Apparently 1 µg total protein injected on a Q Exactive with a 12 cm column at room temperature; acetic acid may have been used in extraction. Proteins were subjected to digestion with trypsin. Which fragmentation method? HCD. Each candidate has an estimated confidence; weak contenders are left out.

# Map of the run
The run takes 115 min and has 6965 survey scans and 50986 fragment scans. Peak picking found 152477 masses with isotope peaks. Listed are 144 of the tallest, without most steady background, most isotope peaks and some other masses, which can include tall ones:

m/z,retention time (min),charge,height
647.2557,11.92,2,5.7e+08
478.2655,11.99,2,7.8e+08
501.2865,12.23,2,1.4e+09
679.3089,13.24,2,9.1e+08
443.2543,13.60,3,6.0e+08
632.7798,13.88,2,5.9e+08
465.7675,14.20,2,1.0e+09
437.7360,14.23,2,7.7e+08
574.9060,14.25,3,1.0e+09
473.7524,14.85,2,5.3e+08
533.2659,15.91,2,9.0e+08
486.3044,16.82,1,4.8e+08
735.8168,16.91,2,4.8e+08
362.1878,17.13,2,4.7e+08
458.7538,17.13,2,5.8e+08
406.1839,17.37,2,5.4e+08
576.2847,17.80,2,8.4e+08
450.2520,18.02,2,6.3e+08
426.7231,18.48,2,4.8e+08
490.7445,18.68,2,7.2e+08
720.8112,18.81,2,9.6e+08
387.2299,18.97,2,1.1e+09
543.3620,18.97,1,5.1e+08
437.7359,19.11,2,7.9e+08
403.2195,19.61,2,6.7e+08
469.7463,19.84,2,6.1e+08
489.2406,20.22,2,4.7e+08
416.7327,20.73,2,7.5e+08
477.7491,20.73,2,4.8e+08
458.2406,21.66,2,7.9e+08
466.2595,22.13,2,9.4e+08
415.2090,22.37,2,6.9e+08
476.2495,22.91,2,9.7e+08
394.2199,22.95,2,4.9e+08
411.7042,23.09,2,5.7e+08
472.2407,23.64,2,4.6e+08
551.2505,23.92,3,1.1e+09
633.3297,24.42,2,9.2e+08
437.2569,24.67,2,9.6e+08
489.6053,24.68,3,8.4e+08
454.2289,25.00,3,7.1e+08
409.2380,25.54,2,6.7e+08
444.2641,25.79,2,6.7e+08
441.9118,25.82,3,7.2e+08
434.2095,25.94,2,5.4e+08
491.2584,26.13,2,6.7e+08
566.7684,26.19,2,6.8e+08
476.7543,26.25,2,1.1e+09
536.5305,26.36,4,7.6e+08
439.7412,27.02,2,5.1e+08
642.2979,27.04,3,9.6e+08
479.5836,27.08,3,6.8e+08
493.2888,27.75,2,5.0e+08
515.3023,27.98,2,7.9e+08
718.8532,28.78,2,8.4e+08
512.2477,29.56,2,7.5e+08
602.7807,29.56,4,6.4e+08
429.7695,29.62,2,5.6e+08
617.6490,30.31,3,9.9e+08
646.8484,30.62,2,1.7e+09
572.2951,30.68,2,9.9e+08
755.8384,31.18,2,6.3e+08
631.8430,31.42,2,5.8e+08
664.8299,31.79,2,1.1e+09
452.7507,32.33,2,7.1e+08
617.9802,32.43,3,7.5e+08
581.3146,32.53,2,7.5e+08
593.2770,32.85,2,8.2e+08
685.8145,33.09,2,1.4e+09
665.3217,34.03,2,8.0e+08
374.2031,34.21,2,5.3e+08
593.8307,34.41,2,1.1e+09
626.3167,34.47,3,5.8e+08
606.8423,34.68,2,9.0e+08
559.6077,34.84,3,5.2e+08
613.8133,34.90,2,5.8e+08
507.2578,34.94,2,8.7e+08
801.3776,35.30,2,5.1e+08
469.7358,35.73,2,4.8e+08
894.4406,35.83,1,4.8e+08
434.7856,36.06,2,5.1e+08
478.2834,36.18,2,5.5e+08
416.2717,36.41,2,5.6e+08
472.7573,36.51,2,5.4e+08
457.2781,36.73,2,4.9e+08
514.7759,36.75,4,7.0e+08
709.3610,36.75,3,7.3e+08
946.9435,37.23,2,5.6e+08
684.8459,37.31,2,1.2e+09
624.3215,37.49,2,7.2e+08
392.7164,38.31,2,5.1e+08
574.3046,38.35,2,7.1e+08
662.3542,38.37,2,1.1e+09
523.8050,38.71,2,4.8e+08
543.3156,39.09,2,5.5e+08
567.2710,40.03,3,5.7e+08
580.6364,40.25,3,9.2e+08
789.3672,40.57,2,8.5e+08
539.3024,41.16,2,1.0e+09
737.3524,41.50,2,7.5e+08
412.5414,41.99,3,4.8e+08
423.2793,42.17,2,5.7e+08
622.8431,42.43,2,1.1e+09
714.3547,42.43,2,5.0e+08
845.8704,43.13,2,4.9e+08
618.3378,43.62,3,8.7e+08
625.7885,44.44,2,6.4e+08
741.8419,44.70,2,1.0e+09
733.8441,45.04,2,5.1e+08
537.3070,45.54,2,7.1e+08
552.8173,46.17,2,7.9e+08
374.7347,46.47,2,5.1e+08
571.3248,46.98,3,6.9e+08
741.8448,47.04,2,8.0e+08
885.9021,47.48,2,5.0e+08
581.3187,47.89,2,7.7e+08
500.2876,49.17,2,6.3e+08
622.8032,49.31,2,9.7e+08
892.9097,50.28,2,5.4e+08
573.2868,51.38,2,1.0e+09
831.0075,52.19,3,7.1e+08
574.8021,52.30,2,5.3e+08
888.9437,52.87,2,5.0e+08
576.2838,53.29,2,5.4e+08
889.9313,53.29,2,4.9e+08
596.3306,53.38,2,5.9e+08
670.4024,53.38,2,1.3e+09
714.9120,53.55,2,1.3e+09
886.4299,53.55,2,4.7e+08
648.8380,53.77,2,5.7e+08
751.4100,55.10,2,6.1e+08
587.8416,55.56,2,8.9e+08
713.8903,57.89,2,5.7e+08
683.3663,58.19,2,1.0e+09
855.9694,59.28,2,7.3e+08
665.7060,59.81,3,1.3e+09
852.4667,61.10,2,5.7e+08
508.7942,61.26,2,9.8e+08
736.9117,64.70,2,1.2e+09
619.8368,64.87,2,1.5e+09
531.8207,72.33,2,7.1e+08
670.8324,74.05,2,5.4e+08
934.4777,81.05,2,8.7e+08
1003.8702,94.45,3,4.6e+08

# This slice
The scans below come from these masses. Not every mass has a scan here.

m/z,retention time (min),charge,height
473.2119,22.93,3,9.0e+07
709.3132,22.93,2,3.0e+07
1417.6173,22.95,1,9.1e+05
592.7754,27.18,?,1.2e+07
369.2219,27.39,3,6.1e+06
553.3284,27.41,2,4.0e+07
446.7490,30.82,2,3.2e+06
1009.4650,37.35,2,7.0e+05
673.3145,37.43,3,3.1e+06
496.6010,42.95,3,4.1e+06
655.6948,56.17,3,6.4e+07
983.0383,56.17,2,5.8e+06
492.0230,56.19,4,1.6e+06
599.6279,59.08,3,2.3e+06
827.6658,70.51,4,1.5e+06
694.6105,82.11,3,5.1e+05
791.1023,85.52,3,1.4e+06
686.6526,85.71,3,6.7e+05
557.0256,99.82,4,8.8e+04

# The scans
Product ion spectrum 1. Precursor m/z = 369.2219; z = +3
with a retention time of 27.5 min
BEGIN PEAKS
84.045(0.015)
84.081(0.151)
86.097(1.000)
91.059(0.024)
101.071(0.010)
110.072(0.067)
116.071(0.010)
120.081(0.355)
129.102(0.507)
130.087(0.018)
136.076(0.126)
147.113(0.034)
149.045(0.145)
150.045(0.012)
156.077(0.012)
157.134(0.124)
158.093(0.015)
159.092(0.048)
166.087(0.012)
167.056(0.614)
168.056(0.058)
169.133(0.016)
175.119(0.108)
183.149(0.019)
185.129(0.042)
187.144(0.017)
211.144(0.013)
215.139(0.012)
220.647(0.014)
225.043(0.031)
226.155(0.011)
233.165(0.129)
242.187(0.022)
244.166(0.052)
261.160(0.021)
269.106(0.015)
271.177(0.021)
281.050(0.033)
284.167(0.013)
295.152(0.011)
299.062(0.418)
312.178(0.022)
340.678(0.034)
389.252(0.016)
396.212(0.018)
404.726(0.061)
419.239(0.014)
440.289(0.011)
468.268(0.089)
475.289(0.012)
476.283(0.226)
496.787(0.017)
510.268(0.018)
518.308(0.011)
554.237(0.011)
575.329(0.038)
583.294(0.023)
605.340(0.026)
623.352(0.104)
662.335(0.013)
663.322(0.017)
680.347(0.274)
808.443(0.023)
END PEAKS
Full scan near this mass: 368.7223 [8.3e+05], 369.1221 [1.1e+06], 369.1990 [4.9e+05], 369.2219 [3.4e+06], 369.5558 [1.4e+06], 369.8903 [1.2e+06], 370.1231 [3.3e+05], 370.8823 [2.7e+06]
Putative IDs: {"IAIKPDGVHR": 0.99}
Fragment ions:
mz,ion
84.081,immonium K-NH3
86.097,immonium L/I
110.072,immonium H
157.134,a2
158.093,y1-NH3
175.119,y1
185.129,b2
295.152,y2-NH3
312.178,y2
340.678,y6++
396.212,y7-NH3++
404.726,y7++
468.268,y4
496.787,y9++
583.294,y5
662.335,y6-H2O
663.322,y6-NH3
680.347,y6
808.443,y7

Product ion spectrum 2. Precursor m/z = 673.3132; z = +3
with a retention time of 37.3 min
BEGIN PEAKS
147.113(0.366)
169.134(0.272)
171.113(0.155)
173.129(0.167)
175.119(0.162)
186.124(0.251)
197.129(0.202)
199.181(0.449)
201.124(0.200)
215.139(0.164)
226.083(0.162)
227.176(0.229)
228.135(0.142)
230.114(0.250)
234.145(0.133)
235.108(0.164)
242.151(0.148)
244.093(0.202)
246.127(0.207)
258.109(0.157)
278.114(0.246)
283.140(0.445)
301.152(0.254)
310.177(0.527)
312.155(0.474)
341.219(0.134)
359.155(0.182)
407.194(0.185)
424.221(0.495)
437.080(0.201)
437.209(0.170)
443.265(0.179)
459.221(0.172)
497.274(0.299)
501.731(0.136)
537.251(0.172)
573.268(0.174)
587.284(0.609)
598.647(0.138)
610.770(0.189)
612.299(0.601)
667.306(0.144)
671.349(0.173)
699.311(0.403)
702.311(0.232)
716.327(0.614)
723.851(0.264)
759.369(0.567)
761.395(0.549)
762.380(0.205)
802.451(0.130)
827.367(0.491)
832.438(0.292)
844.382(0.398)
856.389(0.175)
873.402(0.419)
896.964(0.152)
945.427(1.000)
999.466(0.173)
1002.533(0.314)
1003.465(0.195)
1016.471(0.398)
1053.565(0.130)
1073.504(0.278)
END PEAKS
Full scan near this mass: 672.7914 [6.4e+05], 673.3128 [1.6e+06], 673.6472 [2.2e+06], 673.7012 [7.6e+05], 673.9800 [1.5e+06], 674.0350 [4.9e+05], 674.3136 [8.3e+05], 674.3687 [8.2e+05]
Putative IDs: {"DGKPVDFNEATQEYNYK": 0.99}
Fragment ions:
mz,ion
147.113,y1
169.134,int PV-CO
186.124,int GK
197.129,int PV
226.083,int NE-H2O
230.114,int TQ
244.093,int NE
258.109,int QE
278.114,int YN
283.140,b3-H2O
301.152,b3
310.177,y2
312.155,int PVD
359.155,int TQE
407.194,y3-NH3
424.221,y3
437.209,b8++
497.274,b5
501.731,b9++
537.251,b10++
573.268,y9++
587.284,y4
612.299,b6
667.306,parent-H2O+++
702.311,int PVDFNE
716.327,y5
759.369,b7
827.367,y6-NH3
844.382,y6
856.389,b8-NH3
873.402,b8
945.427,y7
1016.471,y8
1073.504,b10

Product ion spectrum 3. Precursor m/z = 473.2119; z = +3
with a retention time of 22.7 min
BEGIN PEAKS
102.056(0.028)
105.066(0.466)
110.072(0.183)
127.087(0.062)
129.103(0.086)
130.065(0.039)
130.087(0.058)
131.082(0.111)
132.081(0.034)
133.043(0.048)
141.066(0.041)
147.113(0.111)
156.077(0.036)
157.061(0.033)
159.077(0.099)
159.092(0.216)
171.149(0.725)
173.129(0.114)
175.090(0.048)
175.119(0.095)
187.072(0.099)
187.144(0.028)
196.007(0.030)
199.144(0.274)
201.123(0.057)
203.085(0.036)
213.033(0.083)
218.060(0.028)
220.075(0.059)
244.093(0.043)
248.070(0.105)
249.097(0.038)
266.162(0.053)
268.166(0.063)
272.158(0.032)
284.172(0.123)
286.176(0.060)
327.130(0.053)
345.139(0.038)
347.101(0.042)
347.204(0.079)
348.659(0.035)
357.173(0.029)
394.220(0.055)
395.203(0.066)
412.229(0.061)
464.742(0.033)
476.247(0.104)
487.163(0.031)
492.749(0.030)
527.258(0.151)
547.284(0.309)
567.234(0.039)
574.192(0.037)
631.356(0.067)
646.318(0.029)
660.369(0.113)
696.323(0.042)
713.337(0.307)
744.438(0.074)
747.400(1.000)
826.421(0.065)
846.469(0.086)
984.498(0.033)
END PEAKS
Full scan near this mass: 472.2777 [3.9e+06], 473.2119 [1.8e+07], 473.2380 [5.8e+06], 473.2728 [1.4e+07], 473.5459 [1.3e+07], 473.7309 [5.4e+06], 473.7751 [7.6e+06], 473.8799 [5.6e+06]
Putative IDs: {"SC[+57.0215]GEGTIWDQHK": 0.99}
Fragment ions:
mz,ion
102.056,immonium E
110.072,immonium H
129.103,y1-H2O
130.087,y1-NH3
133.043,immonium C(cam)
147.113,y1
159.092,immonium W
220.075,a2
244.093,int GEG
248.070,b2
266.162,y2-H2O
272.158,int GTI
284.172,y2
345.139,int GEGT
347.101,int C[+57.0215]GE
348.659,y5-NH3++
357.173,y5++
394.220,y3-H2O
395.203,y3-NH3
412.229,y3
492.749,y8++
527.258,y4
567.234,int WDQH
574.192,b6-H2O
713.337,y5
826.421,y6
984.498,y8
Probable co-eluting peptide: VVSLAEATR (2+, m/z 473.27): y1 175.119, b2 199.144, b3 286.176, y3 347.204, y4 476.247, y5 547.284, y6 660.369, y7 747.400, y8 846.469

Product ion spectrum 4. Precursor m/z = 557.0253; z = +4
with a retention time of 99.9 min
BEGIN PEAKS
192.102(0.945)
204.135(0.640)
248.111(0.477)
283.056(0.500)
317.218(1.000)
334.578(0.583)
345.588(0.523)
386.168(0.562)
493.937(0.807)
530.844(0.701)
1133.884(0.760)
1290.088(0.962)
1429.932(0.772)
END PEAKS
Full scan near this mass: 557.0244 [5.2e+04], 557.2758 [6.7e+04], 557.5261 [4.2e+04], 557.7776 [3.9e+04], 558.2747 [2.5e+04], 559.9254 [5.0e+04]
Putative IDs: {"LAEQGVDIMC[+57.0215]NGSGSHHILGK as its M+2 isotope": 0.60}
Fragment ions:
mz,ion
204.135,y2
317.218,y3

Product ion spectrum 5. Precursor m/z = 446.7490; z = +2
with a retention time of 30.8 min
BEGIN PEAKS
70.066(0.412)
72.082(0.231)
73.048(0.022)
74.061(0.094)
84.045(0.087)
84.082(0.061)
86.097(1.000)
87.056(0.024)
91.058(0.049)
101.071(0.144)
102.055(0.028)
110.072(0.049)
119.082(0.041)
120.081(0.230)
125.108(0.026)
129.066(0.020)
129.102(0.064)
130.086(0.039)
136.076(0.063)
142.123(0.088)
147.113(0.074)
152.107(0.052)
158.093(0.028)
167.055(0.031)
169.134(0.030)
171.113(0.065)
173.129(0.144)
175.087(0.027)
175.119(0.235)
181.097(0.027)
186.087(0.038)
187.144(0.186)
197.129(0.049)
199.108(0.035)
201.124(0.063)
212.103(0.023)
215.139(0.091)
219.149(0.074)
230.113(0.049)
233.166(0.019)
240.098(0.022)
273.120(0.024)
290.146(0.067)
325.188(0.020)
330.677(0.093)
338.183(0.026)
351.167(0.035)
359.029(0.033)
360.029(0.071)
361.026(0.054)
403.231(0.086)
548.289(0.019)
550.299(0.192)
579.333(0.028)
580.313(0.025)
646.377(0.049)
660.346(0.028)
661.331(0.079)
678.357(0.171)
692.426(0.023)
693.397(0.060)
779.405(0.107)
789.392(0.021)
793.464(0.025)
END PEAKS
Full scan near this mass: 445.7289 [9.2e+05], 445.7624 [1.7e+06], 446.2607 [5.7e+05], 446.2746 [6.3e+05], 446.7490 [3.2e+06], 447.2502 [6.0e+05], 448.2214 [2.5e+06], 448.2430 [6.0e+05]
Putative IDs: {"LTQFLDR": 0.99}
Fragment ions:
mz,ion
74.061,immonium T
84.045,immonium Q-NH3
86.097,immonium L/I
101.071,immonium Q
120.081,immonium F
158.093,y1-NH3
175.119,y1
187.144,a2
197.129,b2-H2O
212.103,int TQ-H2O
215.139,b2
230.113,int TQ
273.120,y2-NH3
290.146,y2
325.188,b3-H2O
330.677,y5-H2O++
403.231,y3
550.299,y4
660.346,y5-H2O
661.331,y5-NH3
678.357,y5
779.405,y6

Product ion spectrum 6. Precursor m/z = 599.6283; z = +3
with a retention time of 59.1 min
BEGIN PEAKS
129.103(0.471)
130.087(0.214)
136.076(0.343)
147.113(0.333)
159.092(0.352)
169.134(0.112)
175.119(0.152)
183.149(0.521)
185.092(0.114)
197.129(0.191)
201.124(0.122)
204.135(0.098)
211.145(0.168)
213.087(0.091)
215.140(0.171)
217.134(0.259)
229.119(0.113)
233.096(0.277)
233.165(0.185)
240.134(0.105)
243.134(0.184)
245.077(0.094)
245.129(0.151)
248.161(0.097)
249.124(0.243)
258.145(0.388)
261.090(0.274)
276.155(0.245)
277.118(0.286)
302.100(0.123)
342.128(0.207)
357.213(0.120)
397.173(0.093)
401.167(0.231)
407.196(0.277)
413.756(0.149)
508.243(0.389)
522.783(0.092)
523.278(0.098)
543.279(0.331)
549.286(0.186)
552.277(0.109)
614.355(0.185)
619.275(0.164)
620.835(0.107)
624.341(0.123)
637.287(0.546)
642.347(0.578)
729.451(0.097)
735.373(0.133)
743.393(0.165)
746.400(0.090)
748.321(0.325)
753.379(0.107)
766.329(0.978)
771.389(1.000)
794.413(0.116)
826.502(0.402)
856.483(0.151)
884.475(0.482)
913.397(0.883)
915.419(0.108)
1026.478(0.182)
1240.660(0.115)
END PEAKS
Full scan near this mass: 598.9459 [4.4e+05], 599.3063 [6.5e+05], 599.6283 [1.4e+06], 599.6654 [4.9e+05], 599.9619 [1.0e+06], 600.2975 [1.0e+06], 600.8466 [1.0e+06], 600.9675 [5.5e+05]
Putative IDs: {"KIDEGVELFEETMEK": 0.99}
Fragment ions:
mz,ion
129.103,y1-H2O
130.087,y1-NH3
147.113,y1
201.124,int ID-CO
215.140,int EL-CO
229.119,int ID
233.096,int TM
243.134,int EL
245.077,int DE
249.124,int FE-CO
258.145,y2-H2O
261.090,int ME
276.155,y2
277.118,int FE
302.100,int DEG
357.213,b3
401.167,int DEGV
407.196,y3
508.243,y4
543.279,b5
614.355,a6
619.275,y5-H2O
624.341,b6-H2O
637.287,y5
642.347,b6
743.393,a7
748.321,y6-H2O
753.379,b7-H2O
766.329,y6
771.389,b7
856.483,a8
884.475,b8
913.397,y7
1026.478,y8

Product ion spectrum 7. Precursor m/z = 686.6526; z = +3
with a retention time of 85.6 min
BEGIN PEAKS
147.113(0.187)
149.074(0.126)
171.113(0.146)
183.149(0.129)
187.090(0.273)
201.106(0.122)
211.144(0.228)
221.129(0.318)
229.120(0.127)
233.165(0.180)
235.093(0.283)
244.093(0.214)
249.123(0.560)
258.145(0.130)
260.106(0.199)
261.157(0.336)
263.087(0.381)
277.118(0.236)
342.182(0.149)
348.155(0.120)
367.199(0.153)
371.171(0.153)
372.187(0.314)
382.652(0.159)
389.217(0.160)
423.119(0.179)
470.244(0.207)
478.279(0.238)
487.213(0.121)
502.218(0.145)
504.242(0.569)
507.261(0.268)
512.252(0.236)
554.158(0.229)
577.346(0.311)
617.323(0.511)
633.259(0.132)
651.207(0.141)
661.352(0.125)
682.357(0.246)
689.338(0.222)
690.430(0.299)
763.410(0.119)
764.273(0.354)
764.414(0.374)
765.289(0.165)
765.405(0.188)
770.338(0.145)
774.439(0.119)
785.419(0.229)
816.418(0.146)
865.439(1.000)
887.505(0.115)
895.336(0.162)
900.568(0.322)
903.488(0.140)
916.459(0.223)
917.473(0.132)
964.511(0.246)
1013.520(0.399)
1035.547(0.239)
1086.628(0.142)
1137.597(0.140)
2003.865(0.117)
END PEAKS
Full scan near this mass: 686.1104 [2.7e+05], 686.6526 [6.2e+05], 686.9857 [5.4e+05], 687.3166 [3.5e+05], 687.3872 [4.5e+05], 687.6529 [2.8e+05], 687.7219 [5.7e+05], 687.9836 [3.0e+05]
Putative IDs: {"MMMC[+57.0215]PLMQAVTFIDQNK": 0.99}
Fragment ions:
mz,ion
147.113,y1
235.093,a2
261.157,y2
263.087,b2
342.182,int PLM
371.171,int C[+57.0215]PL
372.187,y3-NH3
389.217,y3
423.119,int MMC[+57.0215]
470.244,int PLMQ
487.213,y4-NH3
502.218,int MC[+57.0215]PL
504.242,y4
554.158,b4
617.323,y5
651.207,b5
865.439,y7
895.336,b7
964.511,y8
1035.547,y9

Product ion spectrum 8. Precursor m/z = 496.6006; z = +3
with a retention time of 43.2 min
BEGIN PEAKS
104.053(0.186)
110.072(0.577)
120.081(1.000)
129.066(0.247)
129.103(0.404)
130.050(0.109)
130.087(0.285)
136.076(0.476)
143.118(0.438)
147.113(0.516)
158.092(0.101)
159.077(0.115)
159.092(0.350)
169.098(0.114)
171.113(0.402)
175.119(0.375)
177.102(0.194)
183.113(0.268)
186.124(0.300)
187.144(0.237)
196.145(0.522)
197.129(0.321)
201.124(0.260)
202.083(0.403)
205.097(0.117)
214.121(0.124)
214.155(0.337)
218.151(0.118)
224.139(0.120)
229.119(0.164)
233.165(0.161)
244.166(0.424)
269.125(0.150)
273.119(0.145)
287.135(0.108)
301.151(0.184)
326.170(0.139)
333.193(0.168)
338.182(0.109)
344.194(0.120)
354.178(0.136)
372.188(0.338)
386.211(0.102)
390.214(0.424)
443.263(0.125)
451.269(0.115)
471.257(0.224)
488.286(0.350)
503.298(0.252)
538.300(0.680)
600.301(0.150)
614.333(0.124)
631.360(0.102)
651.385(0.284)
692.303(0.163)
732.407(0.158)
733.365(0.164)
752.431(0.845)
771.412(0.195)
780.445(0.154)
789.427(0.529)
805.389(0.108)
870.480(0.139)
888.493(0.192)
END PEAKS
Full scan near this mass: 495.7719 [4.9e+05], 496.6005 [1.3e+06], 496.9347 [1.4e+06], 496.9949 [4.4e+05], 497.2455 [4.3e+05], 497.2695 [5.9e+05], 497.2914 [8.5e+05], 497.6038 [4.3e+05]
Putative IDs: {"VASNVEVGTQLGWK": 0.99}
Fragment ions:
mz,ion
129.103,y1-H2O
130.087,y1-NH3
143.118,a2
147.113,y1
159.092,immonium W
171.113,b2
269.125,int GTQ-H2O
273.119,int ASN
287.135,int GTQ
301.151,int SNV
333.193,y2
344.194,a4
354.178,b4-H2O
372.188,b4
386.211,y7-H2O++
390.214,y3
443.263,a5
471.257,b5
503.298,y4
600.301,b6
614.333,y5-NH3
631.360,y5
732.407,y6
771.412,y7-H2O
789.427,y7
870.480,y8-H2O
888.493,y8

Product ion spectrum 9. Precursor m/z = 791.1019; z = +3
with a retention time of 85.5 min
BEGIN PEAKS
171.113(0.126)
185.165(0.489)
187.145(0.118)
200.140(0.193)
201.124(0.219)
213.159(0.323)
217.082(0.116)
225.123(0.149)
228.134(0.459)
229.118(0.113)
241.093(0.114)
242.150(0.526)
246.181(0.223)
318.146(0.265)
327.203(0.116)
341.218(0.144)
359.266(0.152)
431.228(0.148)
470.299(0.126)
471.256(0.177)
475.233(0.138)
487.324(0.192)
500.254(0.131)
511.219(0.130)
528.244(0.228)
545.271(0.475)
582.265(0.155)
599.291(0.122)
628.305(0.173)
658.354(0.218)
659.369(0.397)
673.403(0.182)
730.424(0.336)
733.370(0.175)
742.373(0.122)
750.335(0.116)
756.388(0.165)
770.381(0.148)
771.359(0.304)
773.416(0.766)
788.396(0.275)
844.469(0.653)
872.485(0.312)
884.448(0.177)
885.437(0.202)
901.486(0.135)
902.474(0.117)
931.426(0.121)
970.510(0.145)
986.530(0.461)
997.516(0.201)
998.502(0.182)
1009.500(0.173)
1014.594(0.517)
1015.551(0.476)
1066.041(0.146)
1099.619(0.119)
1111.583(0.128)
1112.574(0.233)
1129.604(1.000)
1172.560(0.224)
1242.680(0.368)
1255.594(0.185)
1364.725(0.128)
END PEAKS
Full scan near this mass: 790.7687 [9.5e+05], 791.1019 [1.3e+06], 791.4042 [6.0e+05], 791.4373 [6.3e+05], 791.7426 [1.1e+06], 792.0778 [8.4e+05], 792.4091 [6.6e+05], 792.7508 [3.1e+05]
Putative IDs: {"VLNGSPGYINILDGLNGWQLVK as its M+1 isotope": 0.98}
Fragment ions:
mz,ion
185.165,a2
213.159,b2
246.181,y2
318.146,int PGY
327.203,b3
341.218,int INI
359.266,y3
431.228,int PGYI
470.299,y4-NH3
471.256,b5
487.324,y4
545.271,int PGYIN
658.354,int PGYINI
673.403,y5
730.424,y6
770.381,b8-H2O
788.396,b8
844.469,y7
884.448,b9-NH3
901.486,b9
997.516,b10-H2O
998.502,b10-NH3
1111.583,b11-NH3
1112.574,y10-NH3
1129.604,y10
1242.680,y11

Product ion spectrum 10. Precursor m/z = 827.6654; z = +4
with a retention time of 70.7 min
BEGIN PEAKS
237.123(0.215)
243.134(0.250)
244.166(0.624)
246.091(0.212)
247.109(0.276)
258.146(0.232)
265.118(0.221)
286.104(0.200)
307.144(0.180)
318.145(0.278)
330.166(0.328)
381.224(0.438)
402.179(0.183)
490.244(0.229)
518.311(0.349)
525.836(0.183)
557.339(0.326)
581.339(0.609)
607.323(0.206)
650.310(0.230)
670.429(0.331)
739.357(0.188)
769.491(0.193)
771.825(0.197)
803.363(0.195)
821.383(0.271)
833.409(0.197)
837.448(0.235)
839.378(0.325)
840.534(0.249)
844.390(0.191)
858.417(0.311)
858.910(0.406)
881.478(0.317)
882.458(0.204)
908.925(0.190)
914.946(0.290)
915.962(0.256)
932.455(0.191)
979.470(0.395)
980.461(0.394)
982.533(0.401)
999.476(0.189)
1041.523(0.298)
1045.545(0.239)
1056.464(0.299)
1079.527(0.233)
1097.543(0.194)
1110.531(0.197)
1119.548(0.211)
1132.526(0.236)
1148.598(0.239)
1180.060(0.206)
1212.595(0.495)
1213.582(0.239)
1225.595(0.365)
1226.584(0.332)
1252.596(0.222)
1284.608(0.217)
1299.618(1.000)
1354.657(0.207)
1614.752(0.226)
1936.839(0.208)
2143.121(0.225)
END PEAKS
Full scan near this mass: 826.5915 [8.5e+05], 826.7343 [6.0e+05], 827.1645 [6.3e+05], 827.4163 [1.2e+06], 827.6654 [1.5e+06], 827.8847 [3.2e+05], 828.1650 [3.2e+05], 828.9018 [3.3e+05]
Putative IDs: {"YTALDSTSPLVSIELTDSISDDTSNVSLHPK as its M+2 isotope": 0.99}
Fragment ions:
mz,ion
237.123,a2
243.134,int IE
244.166,y2
247.109,b2-H2O
265.118,b2
318.145,b3-H2O
330.166,int SIE
381.224,y3
581.339,y5
650.310,y12++
839.378,b8
881.478,y8
914.946,y17++
979.470,y18++
982.533,y9
1079.527,y20++
1212.595,y11
1299.618,y12
1614.752,y15

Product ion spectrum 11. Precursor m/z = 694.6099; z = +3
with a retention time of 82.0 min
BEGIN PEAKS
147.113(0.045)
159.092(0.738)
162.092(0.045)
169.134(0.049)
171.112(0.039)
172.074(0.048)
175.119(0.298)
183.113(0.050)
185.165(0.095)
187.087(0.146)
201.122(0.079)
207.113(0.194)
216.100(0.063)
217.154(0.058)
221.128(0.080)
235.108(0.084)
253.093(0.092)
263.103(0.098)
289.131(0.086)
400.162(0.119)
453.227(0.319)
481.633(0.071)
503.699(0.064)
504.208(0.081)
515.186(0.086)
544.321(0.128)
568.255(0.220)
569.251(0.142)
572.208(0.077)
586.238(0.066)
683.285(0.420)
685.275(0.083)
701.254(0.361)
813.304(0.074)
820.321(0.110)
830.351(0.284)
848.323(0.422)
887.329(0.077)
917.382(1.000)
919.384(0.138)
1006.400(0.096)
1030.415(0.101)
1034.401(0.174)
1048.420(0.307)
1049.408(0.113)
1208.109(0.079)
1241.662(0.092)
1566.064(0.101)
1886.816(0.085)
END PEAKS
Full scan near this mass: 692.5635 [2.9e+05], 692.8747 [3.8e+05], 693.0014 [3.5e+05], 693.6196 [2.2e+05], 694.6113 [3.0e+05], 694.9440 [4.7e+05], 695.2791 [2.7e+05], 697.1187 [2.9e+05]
Putative IDs: {"FDHDGEFWMSFDDFMR": 0.99}
Fragment ions:
mz,ion
159.092,immonium W
175.119,y1
235.108,a2
253.093,int DH
263.103,b2
289.131,y2-NH3
400.162,b3
453.227,y3
515.186,b4
568.255,y4
572.208,b5
683.285,y5
701.254,b6
820.321,a7
830.351,y6
848.323,b7
917.382,y7
1006.400,a8
1030.415,y8-H2O
1034.401,b8
1048.420,y8

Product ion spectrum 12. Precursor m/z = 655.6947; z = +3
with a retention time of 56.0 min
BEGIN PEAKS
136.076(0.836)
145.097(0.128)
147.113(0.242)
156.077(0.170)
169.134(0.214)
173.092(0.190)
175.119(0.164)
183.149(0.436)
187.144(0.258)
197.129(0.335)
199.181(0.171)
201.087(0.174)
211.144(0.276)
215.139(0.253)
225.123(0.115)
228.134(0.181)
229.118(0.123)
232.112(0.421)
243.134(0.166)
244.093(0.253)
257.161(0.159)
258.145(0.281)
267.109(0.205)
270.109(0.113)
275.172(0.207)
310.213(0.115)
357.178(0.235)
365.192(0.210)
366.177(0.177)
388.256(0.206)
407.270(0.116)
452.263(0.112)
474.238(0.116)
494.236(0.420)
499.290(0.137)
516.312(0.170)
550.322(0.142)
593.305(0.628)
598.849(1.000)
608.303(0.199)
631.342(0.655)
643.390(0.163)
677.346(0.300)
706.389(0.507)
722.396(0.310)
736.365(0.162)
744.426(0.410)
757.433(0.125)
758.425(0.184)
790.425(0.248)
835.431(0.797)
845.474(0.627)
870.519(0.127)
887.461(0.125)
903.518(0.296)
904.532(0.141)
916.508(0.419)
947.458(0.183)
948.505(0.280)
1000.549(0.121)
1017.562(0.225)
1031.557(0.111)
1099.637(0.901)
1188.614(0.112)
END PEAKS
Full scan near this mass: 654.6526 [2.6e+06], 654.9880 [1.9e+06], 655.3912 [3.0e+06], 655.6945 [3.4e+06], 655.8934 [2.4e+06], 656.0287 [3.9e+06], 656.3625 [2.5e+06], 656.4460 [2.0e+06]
Putative IDs: {"VQHEVIELTATIDQLQK": 0.99}
Fragment ions:
mz,ion
147.113,y1
228.134,b2
257.161,y2-H2O
258.145,y2-NH3
275.172,y2
357.178,int IDQ
365.192,b3
366.177,int HEV
388.256,y3
494.236,b4
499.290,y4-NH3
516.312,y4
593.305,b5
631.342,y5
706.389,b6
744.426,y6
835.431,b7
845.474,y7
916.508,y8
1017.562,y9
1031.557,b9-H2O

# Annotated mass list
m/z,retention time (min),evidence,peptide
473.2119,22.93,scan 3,SC[+57.0215]GEGTIWDQHK
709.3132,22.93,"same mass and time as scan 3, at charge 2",SC[+57.0215]GEGTIWDQHK
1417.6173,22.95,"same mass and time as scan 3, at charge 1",SC[+57.0215]GEGTIWDQHK
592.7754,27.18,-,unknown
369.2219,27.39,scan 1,IAIKPDGVHR
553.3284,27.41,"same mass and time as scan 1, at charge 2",IAIKPDGVHR
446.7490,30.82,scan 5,LTQFLDR
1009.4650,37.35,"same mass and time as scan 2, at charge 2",DGKPVDFNEATQEYNYK
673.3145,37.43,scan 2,DGKPVDFNEATQEYNYK
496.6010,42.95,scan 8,VASNVEVGTQLGWK
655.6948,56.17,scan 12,VQHEVIELTATIDQLQK
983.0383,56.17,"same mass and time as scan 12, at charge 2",VQHEVIELTATIDQLQK
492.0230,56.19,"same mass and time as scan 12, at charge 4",VQHEVIELTATIDQLQK
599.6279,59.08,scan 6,KIDEGVELFEETMEK
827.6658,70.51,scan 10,YTALDSTSPLVSIELTDSISDDTSNVSLHPK as its M+2 isotope
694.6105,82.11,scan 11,FDHDGEFWMSFDDFMR
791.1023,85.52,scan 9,VLNGSPGYINILDGLNGWQLVK as its M+1 isotope
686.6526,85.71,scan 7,MMMC[+57.0215]PLMQAVTFIDQNK
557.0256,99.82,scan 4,LAEQGVDIMC[+57.0215]NGSGSHHILGK as its M+2 isotope (uncertain)